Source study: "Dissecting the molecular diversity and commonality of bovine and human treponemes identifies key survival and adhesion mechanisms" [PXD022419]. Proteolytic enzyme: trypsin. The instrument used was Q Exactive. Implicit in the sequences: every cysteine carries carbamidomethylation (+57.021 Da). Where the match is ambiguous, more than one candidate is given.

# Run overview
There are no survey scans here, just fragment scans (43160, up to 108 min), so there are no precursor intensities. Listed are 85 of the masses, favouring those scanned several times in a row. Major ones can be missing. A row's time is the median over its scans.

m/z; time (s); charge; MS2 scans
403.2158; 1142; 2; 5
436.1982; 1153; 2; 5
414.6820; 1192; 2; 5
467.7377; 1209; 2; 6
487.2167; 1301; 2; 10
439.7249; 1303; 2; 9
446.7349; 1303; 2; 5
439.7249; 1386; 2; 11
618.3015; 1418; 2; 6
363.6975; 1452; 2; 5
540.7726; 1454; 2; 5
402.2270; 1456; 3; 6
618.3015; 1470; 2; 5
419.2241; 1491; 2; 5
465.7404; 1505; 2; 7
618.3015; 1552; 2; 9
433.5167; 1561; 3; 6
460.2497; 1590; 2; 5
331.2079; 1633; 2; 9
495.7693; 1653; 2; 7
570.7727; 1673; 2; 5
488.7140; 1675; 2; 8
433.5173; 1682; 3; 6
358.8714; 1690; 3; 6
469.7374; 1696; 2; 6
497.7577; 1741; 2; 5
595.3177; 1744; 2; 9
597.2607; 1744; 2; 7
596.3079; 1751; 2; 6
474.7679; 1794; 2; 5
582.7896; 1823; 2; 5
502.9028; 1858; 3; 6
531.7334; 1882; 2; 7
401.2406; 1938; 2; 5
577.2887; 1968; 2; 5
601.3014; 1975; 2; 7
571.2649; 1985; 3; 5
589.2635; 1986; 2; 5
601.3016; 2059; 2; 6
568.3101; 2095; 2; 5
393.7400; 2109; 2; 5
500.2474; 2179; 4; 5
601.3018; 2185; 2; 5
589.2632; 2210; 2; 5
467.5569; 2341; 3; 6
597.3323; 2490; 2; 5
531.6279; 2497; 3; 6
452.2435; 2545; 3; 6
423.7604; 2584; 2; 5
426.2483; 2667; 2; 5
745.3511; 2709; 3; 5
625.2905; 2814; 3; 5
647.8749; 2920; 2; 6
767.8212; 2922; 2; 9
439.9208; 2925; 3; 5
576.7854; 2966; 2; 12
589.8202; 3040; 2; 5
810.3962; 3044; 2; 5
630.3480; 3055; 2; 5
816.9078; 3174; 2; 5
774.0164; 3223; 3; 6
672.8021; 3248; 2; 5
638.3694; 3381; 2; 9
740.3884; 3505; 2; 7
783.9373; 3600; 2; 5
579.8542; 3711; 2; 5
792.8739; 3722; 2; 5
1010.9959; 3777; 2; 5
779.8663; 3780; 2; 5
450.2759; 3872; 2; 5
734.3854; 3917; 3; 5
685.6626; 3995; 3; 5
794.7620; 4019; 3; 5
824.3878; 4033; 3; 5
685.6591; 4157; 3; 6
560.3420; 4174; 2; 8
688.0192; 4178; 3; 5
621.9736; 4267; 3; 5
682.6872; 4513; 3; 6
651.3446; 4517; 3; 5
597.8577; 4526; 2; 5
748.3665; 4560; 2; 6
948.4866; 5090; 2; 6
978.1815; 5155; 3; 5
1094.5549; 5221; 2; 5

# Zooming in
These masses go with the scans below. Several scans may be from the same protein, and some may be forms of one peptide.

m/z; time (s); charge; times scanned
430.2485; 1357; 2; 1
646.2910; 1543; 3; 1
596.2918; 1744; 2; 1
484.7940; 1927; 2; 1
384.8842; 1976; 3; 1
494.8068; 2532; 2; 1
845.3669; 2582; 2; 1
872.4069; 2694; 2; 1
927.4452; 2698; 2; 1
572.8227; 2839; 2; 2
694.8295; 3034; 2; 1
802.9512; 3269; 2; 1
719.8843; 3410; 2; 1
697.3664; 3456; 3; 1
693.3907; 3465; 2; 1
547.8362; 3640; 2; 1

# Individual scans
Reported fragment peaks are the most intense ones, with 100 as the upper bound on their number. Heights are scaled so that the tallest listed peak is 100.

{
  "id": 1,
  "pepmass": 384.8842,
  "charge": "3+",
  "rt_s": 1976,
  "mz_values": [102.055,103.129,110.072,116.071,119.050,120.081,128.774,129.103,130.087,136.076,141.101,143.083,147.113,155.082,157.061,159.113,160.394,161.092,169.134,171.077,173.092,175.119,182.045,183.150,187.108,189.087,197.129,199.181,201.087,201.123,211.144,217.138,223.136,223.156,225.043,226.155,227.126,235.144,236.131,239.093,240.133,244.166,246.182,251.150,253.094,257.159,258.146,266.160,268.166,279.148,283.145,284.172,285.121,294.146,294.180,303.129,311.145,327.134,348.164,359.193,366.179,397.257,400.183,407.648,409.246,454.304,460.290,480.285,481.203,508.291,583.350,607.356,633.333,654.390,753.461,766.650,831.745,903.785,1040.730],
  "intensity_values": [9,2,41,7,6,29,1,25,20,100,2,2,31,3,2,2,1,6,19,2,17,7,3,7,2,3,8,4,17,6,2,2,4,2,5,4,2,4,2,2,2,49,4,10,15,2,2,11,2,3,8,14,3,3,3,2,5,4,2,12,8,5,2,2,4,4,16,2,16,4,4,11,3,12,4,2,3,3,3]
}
Proposed sequence: TSNPVASVLHK
Assignment confidence: 0.99
From: 76K protein (TPE_0631, S5ZKQ0, Treponema pedis)
Identified fragments:
| m/z | ion |
|---|---|
| 147.11 | y1 |
| 284.17 | y2 |
| 397.26 | y3 |
| 583.35 | y5 |
| 654.39 | y6 |
| 753.46 | y7 |
| 189.09 | b2 |
| 303.13 | b3 |
| 400.18 | b4 |
| 129.10 | y1-H2O |
| 130.09 | y1-NH3 |
| 266.16 | y2-H2O |
| 171.08 | b2-H2O |
| 285.12 | b3-H2O |
| 161.09 | a2 |
| 240.13 | int(VAS-H2O) |
| 258.15 | int(VAS) |
| 268.17 | int(PVA) |
| 110.07 | imm. H |

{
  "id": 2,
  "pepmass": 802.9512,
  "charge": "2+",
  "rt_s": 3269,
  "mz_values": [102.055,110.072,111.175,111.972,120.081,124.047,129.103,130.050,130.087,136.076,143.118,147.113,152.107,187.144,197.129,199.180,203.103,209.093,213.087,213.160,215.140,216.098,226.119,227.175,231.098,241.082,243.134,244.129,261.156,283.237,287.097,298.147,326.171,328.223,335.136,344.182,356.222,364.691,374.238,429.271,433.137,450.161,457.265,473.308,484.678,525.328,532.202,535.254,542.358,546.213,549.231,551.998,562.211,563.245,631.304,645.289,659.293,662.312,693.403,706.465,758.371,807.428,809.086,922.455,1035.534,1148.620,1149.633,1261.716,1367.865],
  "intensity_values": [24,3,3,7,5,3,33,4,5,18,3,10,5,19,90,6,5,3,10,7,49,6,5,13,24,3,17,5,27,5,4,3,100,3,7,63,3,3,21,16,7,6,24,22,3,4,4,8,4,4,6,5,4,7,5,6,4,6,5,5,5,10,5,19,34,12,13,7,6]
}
Proposed sequence: LTEIILDNGYVLNK
Assignment confidence: 0.99
From: 76K protein (TPE_0631, S5ZKQ0, Treponema pedis)
Identified fragments:
| m/z | ion |
|---|---|
| 147.11 | y1 |
| 261.16 | y2 |
| 374.24 | y3 |
| 473.31 | y4 |
| 693.40 | y6 |
| 807.43 | y7 |
| 922.46 | y8 |
| 1035.53 | y9 |
| 1148.62 | y10 |
| 1261.72 | y11 |
| 215.14 | b2 |
| 344.18 | b3 |
| 457.27 | b4 |
| 129.10 | y1-H2O |
| 130.09 | y1-NH3 |
| 244.13 | y2-NH3 |
| 197.13 | b2-H2O |
| 326.17 | b3-H2O |
| 187.14 | a2 |
| 429.27 | a4 |
| 199.18 | int(II-CO) |
| 203.10 | int(TE-CO) |
| 213.09 | int(TE-H2O) |
| 213.16 | int(VL) |
| 227.18 | int(II) |
| 231.10 | int(TE) |
| 243.13 | int(EI) |
| 287.10 | int(DNG) |
| 335.14 | int(NGY) |
| 450.16 | int(DNGY) |
| 102.06 | imm. E |
| 136.08 | imm. Y |
| 1149.63 | y10+i |

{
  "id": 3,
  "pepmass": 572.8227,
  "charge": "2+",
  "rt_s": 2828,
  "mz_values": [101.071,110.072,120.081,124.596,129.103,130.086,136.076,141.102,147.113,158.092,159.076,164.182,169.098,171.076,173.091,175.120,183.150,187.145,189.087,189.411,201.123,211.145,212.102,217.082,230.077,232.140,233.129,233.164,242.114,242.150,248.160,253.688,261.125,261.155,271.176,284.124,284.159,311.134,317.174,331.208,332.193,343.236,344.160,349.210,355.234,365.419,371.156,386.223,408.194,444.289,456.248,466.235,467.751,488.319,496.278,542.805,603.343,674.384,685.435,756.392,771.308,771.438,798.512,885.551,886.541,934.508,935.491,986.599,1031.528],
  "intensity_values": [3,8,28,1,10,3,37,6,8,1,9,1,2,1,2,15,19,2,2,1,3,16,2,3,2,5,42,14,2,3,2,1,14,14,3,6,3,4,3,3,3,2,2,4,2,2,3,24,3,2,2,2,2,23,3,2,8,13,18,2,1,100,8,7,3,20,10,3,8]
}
Proposed sequence: LPYPADSIIR
Assignment confidence: 0.99
From: 76K protein (TPE_0631, S5ZKQ0, Treponema pedis)
Identified fragments:
| m/z | ion |
|---|---|
| 175.12 | y1 |
| 488.32 | y4 |
| 603.34 | y5 |
| 674.38 | y6 |
| 771.44 | y7 |
| 386.22 | y7²⁺ |
| 934.51 | y8 |
| 467.75 | y8²⁺ |
| 211.15 | b2 |
| 158.09 | y1-NH3 |
| 271.18 | y2-NH3 |
| 183.15 | a2 |
| 141.10 | int(PA-CO) |
| 169.10 | int(PA) |
| 201.12 | int(SI) |
| 233.13 | int(PY-CO) |
| 261.13 | int(PY) |
| 284.12 | int(PAD) |
| 371.16 | int(PADS) |
| 136.08 | imm. Y |
Probable co-eluting peptide: SATSLIQIVGR [z=2] - b2 159.08, y2 232.14, y3 331.21, y6 685.44, y8 885.55, y9 986.60

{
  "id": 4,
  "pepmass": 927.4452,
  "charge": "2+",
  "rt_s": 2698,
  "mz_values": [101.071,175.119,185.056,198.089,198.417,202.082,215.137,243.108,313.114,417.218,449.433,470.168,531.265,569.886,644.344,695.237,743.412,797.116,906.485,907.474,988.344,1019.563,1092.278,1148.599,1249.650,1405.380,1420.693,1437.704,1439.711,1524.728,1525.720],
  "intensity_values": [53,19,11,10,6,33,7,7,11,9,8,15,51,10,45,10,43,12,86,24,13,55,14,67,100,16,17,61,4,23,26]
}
Proposed sequence: SNQSGMTEIYVLNQNR
Assignment confidence: 0.99
From: 76K protein (TPE_0631, S5ZKQ0, Treponema pedis)
Identified fragments:
| m/z | ion |
|---|---|
| 175.12 | y1 |
| 417.22 | y3 |
| 531.27 | y4 |
| 644.34 | y5 |
| 743.41 | y6 |
| 906.49 | y7 |
| 1019.56 | y8 |
| 1148.60 | y9 |
| 1249.65 | y10 |
| 1437.70 | y12 |
| 1524.73 | y13 |
| 202.08 | b2 |
| 1420.69 | y12-NH3 |
| 185.06 | b2-NH3 |
| 313.11 | b3-NH3 |
| 243.11 | int(NQ) |
| 101.07 | imm. Q |
| 1525.72 | y13+i |

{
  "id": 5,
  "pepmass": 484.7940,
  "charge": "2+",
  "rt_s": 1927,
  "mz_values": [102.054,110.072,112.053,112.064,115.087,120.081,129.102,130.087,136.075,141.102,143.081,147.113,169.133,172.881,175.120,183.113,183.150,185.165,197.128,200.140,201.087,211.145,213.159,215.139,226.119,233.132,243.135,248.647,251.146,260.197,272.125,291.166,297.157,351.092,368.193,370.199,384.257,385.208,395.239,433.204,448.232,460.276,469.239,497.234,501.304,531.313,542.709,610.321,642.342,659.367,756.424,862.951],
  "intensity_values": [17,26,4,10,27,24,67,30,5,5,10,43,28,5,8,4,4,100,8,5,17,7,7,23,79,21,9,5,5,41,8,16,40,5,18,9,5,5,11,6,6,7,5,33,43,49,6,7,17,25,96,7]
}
Proposed sequence: VLPQAAELK
Assignment confidence: 0.99
From: 76K protein (TPE_0631, S5ZKQ0, Treponema pedis)
Identified fragments:
| m/z | ion |
|---|---|
| 147.11 | y1 |
| 260.20 | y2 |
| 460.28 | y4 |
| 531.31 | y5 |
| 659.37 | y6 |
| 756.42 | y7 |
| 213.16 | b2 |
| 129.10 | y1-H2O |
| 130.09 | y1-NH3 |
| 642.34 | y6-NH3 |
| 370.20 | y7-NH3²⁺ |
| 185.17 | a2 |
| 272.13 | int(AAE) |
| 297.16 | int(PQA) |
| 368.19 | int(PQAA) |
| 385.21 | int(AAEL) |
| 497.23 | int(PQAAE) |
| 610.32 | int(PQAAEL) |
| 102.05 | imm. E |

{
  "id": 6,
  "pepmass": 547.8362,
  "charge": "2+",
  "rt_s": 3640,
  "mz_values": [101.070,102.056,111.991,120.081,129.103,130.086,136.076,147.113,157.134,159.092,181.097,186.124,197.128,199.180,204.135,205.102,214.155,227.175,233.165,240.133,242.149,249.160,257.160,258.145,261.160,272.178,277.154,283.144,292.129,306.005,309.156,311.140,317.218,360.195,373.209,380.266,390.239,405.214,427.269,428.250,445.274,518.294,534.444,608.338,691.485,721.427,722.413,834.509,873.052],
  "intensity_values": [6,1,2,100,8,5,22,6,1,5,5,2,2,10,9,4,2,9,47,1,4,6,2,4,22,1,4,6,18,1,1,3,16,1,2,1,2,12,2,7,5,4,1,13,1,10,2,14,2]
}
Proposed sequence: FLLLYQLGK
Assignment confidence: 0.99
From: 76K protein (TPE_0631, S5ZKQ0, Treponema pedis)
Identified fragments:
| m/z | ion |
|---|---|
| 147.11 | y1 |
| 204.14 | y2 |
| 317.22 | y3 |
| 445.27 | y4 |
| 608.34 | y5 |
| 721.43 | y6 |
| 834.51 | y7 |
| 261.16 | b2 |
| 129.10 | y1-H2O |
| 130.09 | y1-NH3 |
| 186.12 | y2-H2O |
| 427.27 | y4-H2O |
| 428.25 | y4-NH3 |
| 233.17 | a2 |
| 199.18 | int(LL-CO) |
| 214.16 | int(QL-CO) |
| 227.18 | int(LL) |
| 242.15 | int(QL) |
| 249.16 | int(LY-CO) |
| 277.15 | int(LY) |
| 292.13 | int(YQ) |
| 390.24 | int(LLY) |
| 405.21 | int(LYQ) |
| 518.29 | int(LLYQ) |
| 101.07 | imm. Q |
| 120.08 | imm. F |
| 136.08 | imm. Y |

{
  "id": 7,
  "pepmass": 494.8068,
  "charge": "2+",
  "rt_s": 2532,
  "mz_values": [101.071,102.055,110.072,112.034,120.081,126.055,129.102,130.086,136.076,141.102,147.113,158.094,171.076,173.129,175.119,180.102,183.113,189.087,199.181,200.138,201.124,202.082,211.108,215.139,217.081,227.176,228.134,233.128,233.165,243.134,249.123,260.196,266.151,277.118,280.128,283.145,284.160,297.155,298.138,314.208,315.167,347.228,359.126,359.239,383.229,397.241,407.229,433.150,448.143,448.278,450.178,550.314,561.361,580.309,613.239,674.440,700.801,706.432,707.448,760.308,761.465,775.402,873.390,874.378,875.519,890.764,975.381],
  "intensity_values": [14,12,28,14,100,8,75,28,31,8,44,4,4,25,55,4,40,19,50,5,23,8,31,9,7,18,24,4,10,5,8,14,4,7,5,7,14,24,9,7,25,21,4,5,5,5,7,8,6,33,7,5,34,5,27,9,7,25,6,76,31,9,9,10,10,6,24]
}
Proposed sequence: LNSLLTSIK
Assignment confidence: 0.99
From: 76K protein (TPE_0631, S5ZKQ0, Treponema pedis)
Identified fragments:
| m/z | ion |
|---|---|
| 147.11 | y1 |
| 260.20 | y2 |
| 347.23 | y3 |
| 448.28 | y4 |
| 561.36 | y5 |
| 674.44 | y6 |
| 875.52 | y8 |
| 228.13 | b2 |
| 315.17 | b3 |
| 129.10 | y1-H2O |
| 130.09 | y1-NH3 |
| 211.11 | b2-NH3 |
| 297.16 | b3-H2O |
| 298.14 | b3-NH3 |
| 200.14 | a2 |
| 314.21 | int(SLL) |
Probable co-eluting peptide: ILFYCDR [z=2] - y1 175.12, b2 227.18, y3 450.18, y4 613.24, y5 760.31, y6 873.39

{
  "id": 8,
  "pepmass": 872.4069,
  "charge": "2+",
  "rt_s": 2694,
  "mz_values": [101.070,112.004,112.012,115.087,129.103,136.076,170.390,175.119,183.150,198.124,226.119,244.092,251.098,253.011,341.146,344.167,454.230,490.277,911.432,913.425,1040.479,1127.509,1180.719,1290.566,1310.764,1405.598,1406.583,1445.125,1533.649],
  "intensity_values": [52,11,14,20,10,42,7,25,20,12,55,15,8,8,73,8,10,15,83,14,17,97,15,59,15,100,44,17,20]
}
Proposed sequence: LPQDYSEGSYNAIMR
Assignment confidence: 0.99
From: 76K protein (TPE_0631, S5ZKQ0, Treponema pedis)
Identified fragments:
| m/z | ion |
|---|---|
| 175.12 | y1 |
| 490.28 | y4 |
| 911.43 | y8 |
| 1040.48 | y9 |
| 1127.51 | y10 |
| 1290.57 | y11 |
| 1405.60 | y12 |
| 1533.65 | y13 |
| 454.23 | b4 |
| 183.15 | a2 |
| 198.12 | int(PQ-CO) |
| 226.12 | int(PQ) |
| 244.09 | int(QD) |
| 341.15 | int(PQD) |
| 101.07 | imm. Q |
| 136.08 | imm. Y |

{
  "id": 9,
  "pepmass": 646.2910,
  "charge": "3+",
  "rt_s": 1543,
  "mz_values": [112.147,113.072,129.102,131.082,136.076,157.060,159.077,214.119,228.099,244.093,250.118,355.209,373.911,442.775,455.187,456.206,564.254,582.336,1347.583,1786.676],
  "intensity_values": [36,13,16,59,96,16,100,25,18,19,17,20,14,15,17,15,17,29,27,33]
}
Proposed sequence: TGSSSAVNYDEEDINHAK
Assignment confidence: 0.60
From: 76K protein (TPE_0631, S5ZKQ0, Treponema pedis), if the peptide is right
Identified fragments:
| m/z | ion |
|---|---|
| 355.21 | y3 |
| 582.34 | y5 |
| 1347.58 | y11 |
| 159.08 | b2 |
| 129.10 | y1-H2O |
| 228.10 | b3-H2O |
| 131.08 | a2 |
| 214.12 | int(VN) |
| 136.08 | imm. Y |

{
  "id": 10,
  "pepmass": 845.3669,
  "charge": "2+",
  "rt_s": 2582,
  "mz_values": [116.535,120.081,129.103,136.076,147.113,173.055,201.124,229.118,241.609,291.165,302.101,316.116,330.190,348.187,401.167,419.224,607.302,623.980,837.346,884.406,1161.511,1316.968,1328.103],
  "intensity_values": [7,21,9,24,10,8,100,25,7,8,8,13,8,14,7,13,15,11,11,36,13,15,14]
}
Proposed sequence: DLDGEEFYNSTAGGSK
Assignment confidence: 0.99
From: 76K protein (TPE_0631, S5ZKQ0, Treponema pedis)
Identified fragments:
| m/z | ion |
|---|---|
| 147.11 | y1 |
| 291.17 | y3 |
| 348.19 | y4 |
| 419.22 | y5 |
| 607.30 | y7 |
| 884.41 | y9 |
| 229.12 | b2 |
| 401.17 | b4 |
| 129.10 | y1-H2O |
| 201.12 | a2 |
| 173.06 | int(DG) |
| 316.12 | int(GEE) |
| 120.08 | imm. F |
| 136.08 | imm. Y |

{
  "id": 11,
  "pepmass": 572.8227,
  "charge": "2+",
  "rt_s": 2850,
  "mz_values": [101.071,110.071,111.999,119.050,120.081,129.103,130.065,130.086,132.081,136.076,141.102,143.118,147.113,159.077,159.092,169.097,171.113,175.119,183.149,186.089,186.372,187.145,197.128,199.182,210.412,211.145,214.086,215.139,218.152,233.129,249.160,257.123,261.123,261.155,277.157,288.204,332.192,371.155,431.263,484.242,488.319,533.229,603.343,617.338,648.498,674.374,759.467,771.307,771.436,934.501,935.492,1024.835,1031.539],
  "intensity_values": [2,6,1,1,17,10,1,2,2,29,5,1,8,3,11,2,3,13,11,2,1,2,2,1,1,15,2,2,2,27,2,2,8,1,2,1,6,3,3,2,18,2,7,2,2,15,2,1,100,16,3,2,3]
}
The same precursor as scan 3 and at about the same time. The peaks in common include that scan's b2, y1, y4, y5, y6, y7 and y8.
Proposed sequence: LPYPADSIIR
Assignment confidence: 0.99
From: 76K protein (TPE_0631, S5ZKQ0, Treponema pedis)
Identified fragments:
| m/z | ion |
|---|---|
| 175.12 | y1 |
| 288.20 | y2 |
| 488.32 | y4 |
| 603.34 | y5 |
| 674.37 | y6 |
| 771.44 | y7 |
| 934.50 | y8 |
| 1031.54 | y9 |
| 211.15 | b2 |
| 183.15 | a2 |
| 141.10 | int(PA-CO) |
| 169.10 | int(PA) |
| 233.13 | int(PY-CO) |
| 261.12 | int(PY) |
| 371.16 | int(PADS) |
| 484.24 | int(PADSI) |
| 136.08 | imm. Y |

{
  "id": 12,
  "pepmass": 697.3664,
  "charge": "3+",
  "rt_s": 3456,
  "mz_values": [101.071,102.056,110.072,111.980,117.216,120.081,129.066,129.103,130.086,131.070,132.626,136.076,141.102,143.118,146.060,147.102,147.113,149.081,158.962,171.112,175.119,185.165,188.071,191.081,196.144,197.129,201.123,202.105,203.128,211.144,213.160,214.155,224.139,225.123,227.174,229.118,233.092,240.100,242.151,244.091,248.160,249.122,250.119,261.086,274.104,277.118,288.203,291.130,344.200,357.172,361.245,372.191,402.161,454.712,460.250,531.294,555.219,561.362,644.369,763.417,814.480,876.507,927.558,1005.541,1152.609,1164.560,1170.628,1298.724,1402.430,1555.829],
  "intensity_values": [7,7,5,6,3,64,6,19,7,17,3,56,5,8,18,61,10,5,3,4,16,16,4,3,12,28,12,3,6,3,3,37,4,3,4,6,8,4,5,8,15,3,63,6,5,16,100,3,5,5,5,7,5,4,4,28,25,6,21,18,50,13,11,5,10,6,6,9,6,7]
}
Proposed sequence: NYSGEQIKNEIGLLAGDIR
Assignment confidence: 0.99
From: 76K protein (TPE_0631, S5ZKQ0, Treponema pedis)
Identified fragments:
| m/z | ion |
|---|---|
| 175.12 | y1 |
| 288.20 | y2 |
| 460.25 | y4 |
| 531.29 | y5 |
| 644.37 | y6 |
| 814.48 | y8 |
| 927.56 | y9 |
| 1170.63 | y11 |
| 1298.72 | y12 |
| 261.09 | b2-NH3 |
| 250.12 | a2 |
| 242.15 | int(LAG) |
| 244.09 | int(AGD) |
| 274.10 | int(SGE) |
| 357.17 | int(NEI) |
| 402.16 | int(SGEQ) |
| 101.07 | imm. Q |
| 102.06 | imm. E |
| 136.08 | imm. Y |

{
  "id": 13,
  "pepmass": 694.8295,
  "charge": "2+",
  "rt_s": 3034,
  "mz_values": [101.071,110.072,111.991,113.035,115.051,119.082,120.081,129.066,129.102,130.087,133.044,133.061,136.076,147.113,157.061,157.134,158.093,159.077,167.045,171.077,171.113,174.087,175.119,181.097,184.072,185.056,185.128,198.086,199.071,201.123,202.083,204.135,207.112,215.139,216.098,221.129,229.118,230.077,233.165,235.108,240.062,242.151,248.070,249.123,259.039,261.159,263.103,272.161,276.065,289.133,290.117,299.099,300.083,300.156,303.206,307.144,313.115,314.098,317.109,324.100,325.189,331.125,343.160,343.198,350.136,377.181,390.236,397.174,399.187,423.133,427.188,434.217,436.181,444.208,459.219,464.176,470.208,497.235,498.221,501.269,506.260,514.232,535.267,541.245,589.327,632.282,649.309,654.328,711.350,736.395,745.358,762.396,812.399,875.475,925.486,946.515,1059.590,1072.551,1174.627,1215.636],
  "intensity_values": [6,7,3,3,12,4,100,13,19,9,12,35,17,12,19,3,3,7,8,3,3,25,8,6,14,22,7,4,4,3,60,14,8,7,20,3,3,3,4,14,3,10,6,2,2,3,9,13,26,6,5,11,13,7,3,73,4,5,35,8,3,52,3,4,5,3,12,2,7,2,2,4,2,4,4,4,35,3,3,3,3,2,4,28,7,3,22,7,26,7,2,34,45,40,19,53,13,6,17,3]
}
Proposed sequence: NSDFLTGLAYCK
Assignment confidence: 0.99
From: 76K protein (TPE_0631, S5ZKQ0, Treponema pedis)
Identified fragments:
| m/z | ion |
|---|---|
| 147.11 | y1 |
| 307.14 | y2 |
| 470.21 | y3 |
| 541.25 | y4 |
| 654.33 | y5 |
| 711.35 | y6 |
| 812.40 | y7 |
| 925.49 | y8 |
| 1072.55 | y9 |
| 202.08 | b2 |
| 317.11 | b3 |
| 464.18 | b4 |
| 129.10 | y1-H2O |
| 130.09 | y1-NH3 |
| 289.13 | y2-H2O |
| 290.12 | y2-NH3 |
| 184.07 | b2-H2O |
| 185.06 | b2-NH3 |
| 299.10 | b3-H2O |
| 300.08 | b3-NH3 |
| 174.09 | a2 |
| 436.18 | a4 |
| 157.13 | int(LA-CO) |
| 159.08 | int(TG) |
| 171.11 | int(GL) |
| 185.13 | int(LA) |
| 207.11 | int(AY-CO) |
| 215.14 | int(LT) |
| 233.17 | int(FL-CO) |
| 235.11 | int(AY) |
| 242.15 | int(GLA) |
| 261.16 | int(FL) |
| 263.10 | int(DF) |
| 272.16 | int(LTG) |
| 324.10 | int(YC) |
| 343.20 | int(TGLA) |
| 350.14 | int(SDF) |
| 120.08 | imm. F |
| 133.04 | imm. C(cam) |
| 136.08 | imm. Y |

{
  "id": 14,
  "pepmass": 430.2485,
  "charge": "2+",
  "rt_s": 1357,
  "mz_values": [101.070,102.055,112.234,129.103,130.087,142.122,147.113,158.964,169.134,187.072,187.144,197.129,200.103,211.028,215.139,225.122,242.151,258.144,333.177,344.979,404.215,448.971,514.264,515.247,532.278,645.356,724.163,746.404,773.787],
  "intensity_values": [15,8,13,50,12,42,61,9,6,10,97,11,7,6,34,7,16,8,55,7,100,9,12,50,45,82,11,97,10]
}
Proposed sequence: ITIQAGEK
Assignment confidence: 0.99
From: 76K protein (TPE_0631, S5ZKQ0, Treponema pedis)
Identified fragments:
| m/z | ion |
|---|---|
| 147.11 | y1 |
| 333.18 | y3 |
| 404.22 | y4 |
| 532.28 | y5 |
| 645.36 | y6 |
| 746.40 | y7 |
| 215.14 | b2 |
| 129.10 | y1-H2O |
| 130.09 | y1-NH3 |
| 258.14 | y2-H2O |
| 514.26 | y5-H2O |
| 515.25 | y5-NH3 |
| 197.13 | b2-H2O |
| 187.14 | a2 |
| 187.07 | int(GE) |
| 200.10 | int(QA) |
| 242.15 | int(IQ) |
| 101.07 | imm. Q |
| 102.06 | imm. E |

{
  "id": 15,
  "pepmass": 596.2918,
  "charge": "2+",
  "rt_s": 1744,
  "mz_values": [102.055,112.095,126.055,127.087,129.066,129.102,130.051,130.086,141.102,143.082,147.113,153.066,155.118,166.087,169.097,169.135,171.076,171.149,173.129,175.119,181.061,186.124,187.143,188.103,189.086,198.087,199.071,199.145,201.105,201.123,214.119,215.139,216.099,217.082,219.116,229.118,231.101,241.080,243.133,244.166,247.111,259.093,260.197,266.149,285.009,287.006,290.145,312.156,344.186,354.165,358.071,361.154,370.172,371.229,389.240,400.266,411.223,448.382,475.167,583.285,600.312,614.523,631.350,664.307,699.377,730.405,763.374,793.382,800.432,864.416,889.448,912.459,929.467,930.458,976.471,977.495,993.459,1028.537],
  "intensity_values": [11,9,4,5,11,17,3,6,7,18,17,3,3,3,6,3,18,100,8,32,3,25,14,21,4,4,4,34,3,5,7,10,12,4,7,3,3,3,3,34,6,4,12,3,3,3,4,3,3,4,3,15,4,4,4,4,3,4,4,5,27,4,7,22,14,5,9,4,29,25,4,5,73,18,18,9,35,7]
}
Proposed sequence: NTSEEEIELK
Assignment confidence: 0.85
From: 76K protein (TPE_0631, S5ZKQ0, Treponema pedis)
Identified fragments:
| m/z | ion |
|---|---|
| 147.11 | y1 |
| 260.20 | y2 |
| 389.24 | y3 |
| 889.45 | y7 |
| 216.10 | b2 |
| 129.10 | y1-H2O |
| 130.09 | y1-NH3 |
| 371.23 | y3-H2O |
| 198.09 | b2-H2O |
| 199.07 | b2-NH3 |
| 188.10 | a2 |
| 102.06 | imm. E |

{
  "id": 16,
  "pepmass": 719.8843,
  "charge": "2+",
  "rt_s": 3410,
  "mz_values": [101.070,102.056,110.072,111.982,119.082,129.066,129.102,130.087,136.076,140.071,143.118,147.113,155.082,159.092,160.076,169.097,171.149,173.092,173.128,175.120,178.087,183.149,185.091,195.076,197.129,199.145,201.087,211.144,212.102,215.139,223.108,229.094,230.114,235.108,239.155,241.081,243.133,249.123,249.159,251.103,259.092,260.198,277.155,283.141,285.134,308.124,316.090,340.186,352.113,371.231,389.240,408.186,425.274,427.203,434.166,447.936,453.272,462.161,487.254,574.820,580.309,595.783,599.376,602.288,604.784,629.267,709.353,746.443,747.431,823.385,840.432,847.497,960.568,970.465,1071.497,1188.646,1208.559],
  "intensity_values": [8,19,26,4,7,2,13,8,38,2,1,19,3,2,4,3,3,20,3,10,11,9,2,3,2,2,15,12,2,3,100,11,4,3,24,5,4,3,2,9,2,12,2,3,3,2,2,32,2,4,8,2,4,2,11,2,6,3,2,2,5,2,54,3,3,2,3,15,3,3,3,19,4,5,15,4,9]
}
Proposed sequence: SYGGNLTFPLEIK
Assignment confidence: 0.99
From: 76K protein (TPE_0631, S5ZKQ0, Treponema pedis)
Identified fragments:
| m/z | ion |
|---|---|
| 147.11 | y1 |
| 260.20 | y2 |
| 389.24 | y3 |
| 599.38 | y5 |
| 746.44 | y6 |
| 847.50 | y7 |
| 960.57 | y8 |
| 251.10 | b2 |
| 308.12 | b3 |
| 129.10 | y1-H2O |
| 130.09 | y1-NH3 |
| 371.23 | y3-H2O |
| 462.16 | b5-NH3 |
| 223.11 | a2 |
| 183.15 | int(PL-CO) |
| 197.13 | int(LT-H2O) |
| 211.14 | int(PL) |
| 215.14 | int(LT) |
| 229.09 | int(GGN) |
| 243.13 | int(LE) |
| 249.12 | int(TF) |
| 340.19 | int(PLE) |
| 453.27 | int(PLEI) |
| 487.25 | int(FPLE) |
| 102.06 | imm. E |
| 136.08 | imm. Y |

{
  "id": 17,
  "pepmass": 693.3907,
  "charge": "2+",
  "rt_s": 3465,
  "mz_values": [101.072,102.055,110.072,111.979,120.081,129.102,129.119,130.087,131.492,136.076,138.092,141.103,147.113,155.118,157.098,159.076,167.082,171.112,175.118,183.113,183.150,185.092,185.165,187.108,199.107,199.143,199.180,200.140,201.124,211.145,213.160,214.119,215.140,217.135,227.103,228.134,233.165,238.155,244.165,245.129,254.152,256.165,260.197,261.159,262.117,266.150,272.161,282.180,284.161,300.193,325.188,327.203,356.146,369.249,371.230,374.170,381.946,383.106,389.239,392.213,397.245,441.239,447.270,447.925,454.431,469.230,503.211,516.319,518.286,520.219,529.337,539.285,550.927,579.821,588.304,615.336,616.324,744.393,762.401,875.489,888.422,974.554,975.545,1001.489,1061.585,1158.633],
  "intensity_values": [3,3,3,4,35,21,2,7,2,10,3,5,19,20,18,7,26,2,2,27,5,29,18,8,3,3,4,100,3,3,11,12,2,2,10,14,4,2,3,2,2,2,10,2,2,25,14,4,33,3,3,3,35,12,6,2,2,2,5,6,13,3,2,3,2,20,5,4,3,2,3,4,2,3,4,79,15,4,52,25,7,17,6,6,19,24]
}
Proposed sequence: NLPSVIFPEELK
Assignment confidence: 0.99
From: 76K protein (TPE_0631, S5ZKQ0, Treponema pedis)
Identified fragments:
| m/z | ion |
|---|---|
| 147.11 | y1 |
| 260.20 | y2 |
| 389.24 | y3 |
| 518.29 | y4 |
| 615.34 | y5 |
| 762.40 | y6 |
| 875.49 | y7 |
| 974.55 | y8 |
| 1061.59 | y9 |
| 1158.63 | y10 |
| 579.82 | y10²⁺ |
| 228.13 | b2 |
| 325.19 | b3 |
| 129.10 | y1-H2O |
| 130.09 | y1-NH3 |
| 371.23 | y3-H2O |
| 744.39 | y6-H2O |
| 200.14 | a2 |
| 157.10 | int(PS-CO) |
| 167.08 | int(PS-H2O) |
| 183.15 | int(LP-CO) |
| 185.09 | int(PS) |
| 185.17 | int(VI-CO) |
| 187.11 | int(SV) |
| 199.11 | int(PE-CO) |
| 211.15 | int(LP) |
| 213.16 | int(VI) |
| 217.14 | int(FP-CO) |
| 227.10 | int(PE) |
| 233.17 | int(IF-CO) |
| 245.13 | int(FP) |
| 261.16 | int(IF) |
| 266.15 | int(PSV-H2O) |
| 282.18 | int(SVI-H2O) |
| 284.16 | int(PSV) |
| 300.19 | int(SVI) |
| 356.15 | int(PEE) |
| 374.17 | int(FPE) |
| 397.25 | int(LPSV) |
| 469.23 | int(PEEL) |
| 503.21 | int(FPEE) |
| 102.06 | imm. E |
| 120.08 | imm. F |

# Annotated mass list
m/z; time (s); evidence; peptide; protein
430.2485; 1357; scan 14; ITIQAGEK; 76K protein (S5ZKQ0)
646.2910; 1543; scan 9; TGSSSAVNYDEEDINHAK (uncertain); 76K protein (S5ZKQ0), if the peptide is right
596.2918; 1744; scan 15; NTSEEEIELK; 76K protein (S5ZKQ0)
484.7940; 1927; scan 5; VLPQAAELK; 76K protein (S5ZKQ0)
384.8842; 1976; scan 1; TSNPVASVLHK; 76K protein (S5ZKQ0)
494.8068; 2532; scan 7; LNSLLTSIK; 76K protein (S5ZKQ0)
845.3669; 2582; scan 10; DLDGEEFYNSTAGGSK; 76K protein (S5ZKQ0)
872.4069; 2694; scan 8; LPQDYSEGSYNAIMR; 76K protein (S5ZKQ0)
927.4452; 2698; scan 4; SNQSGMTEIYVLNQNR; 76K protein (S5ZKQ0)
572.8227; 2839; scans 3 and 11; LPYPADSIIR; 76K protein (S5ZKQ0)
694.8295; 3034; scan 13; NSDFLTGLAYCK; 76K protein (S5ZKQ0)
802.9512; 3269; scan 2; LTEIILDNGYVLNK; 76K protein (S5ZKQ0)
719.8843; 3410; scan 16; SYGGNLTFPLEIK; 76K protein (S5ZKQ0)
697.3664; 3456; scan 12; NYSGEQIKNEIGLLAGDIR; 76K protein (S5ZKQ0)
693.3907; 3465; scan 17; NLPSVIFPEELK; 76K protein (S5ZKQ0)
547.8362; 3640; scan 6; FLLLYQLGK; 76K protein (S5ZKQ0)

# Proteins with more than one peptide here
- Scans 1, 2, 3, 4, 5, 6, 7, 8, 10, 11, 12, 13, 14, 15, 16 and 17: 15 peptides of 76K protein (TPE_0631, S5ZKQ0, Treponema pedis). These scans cover residues 98-118, 150-168, 179-204, 362-410, 418-425, 434-448, 457-465, 507-517, 606-621 and 718-726 of its 728 residues. Scan 9 may belong here too.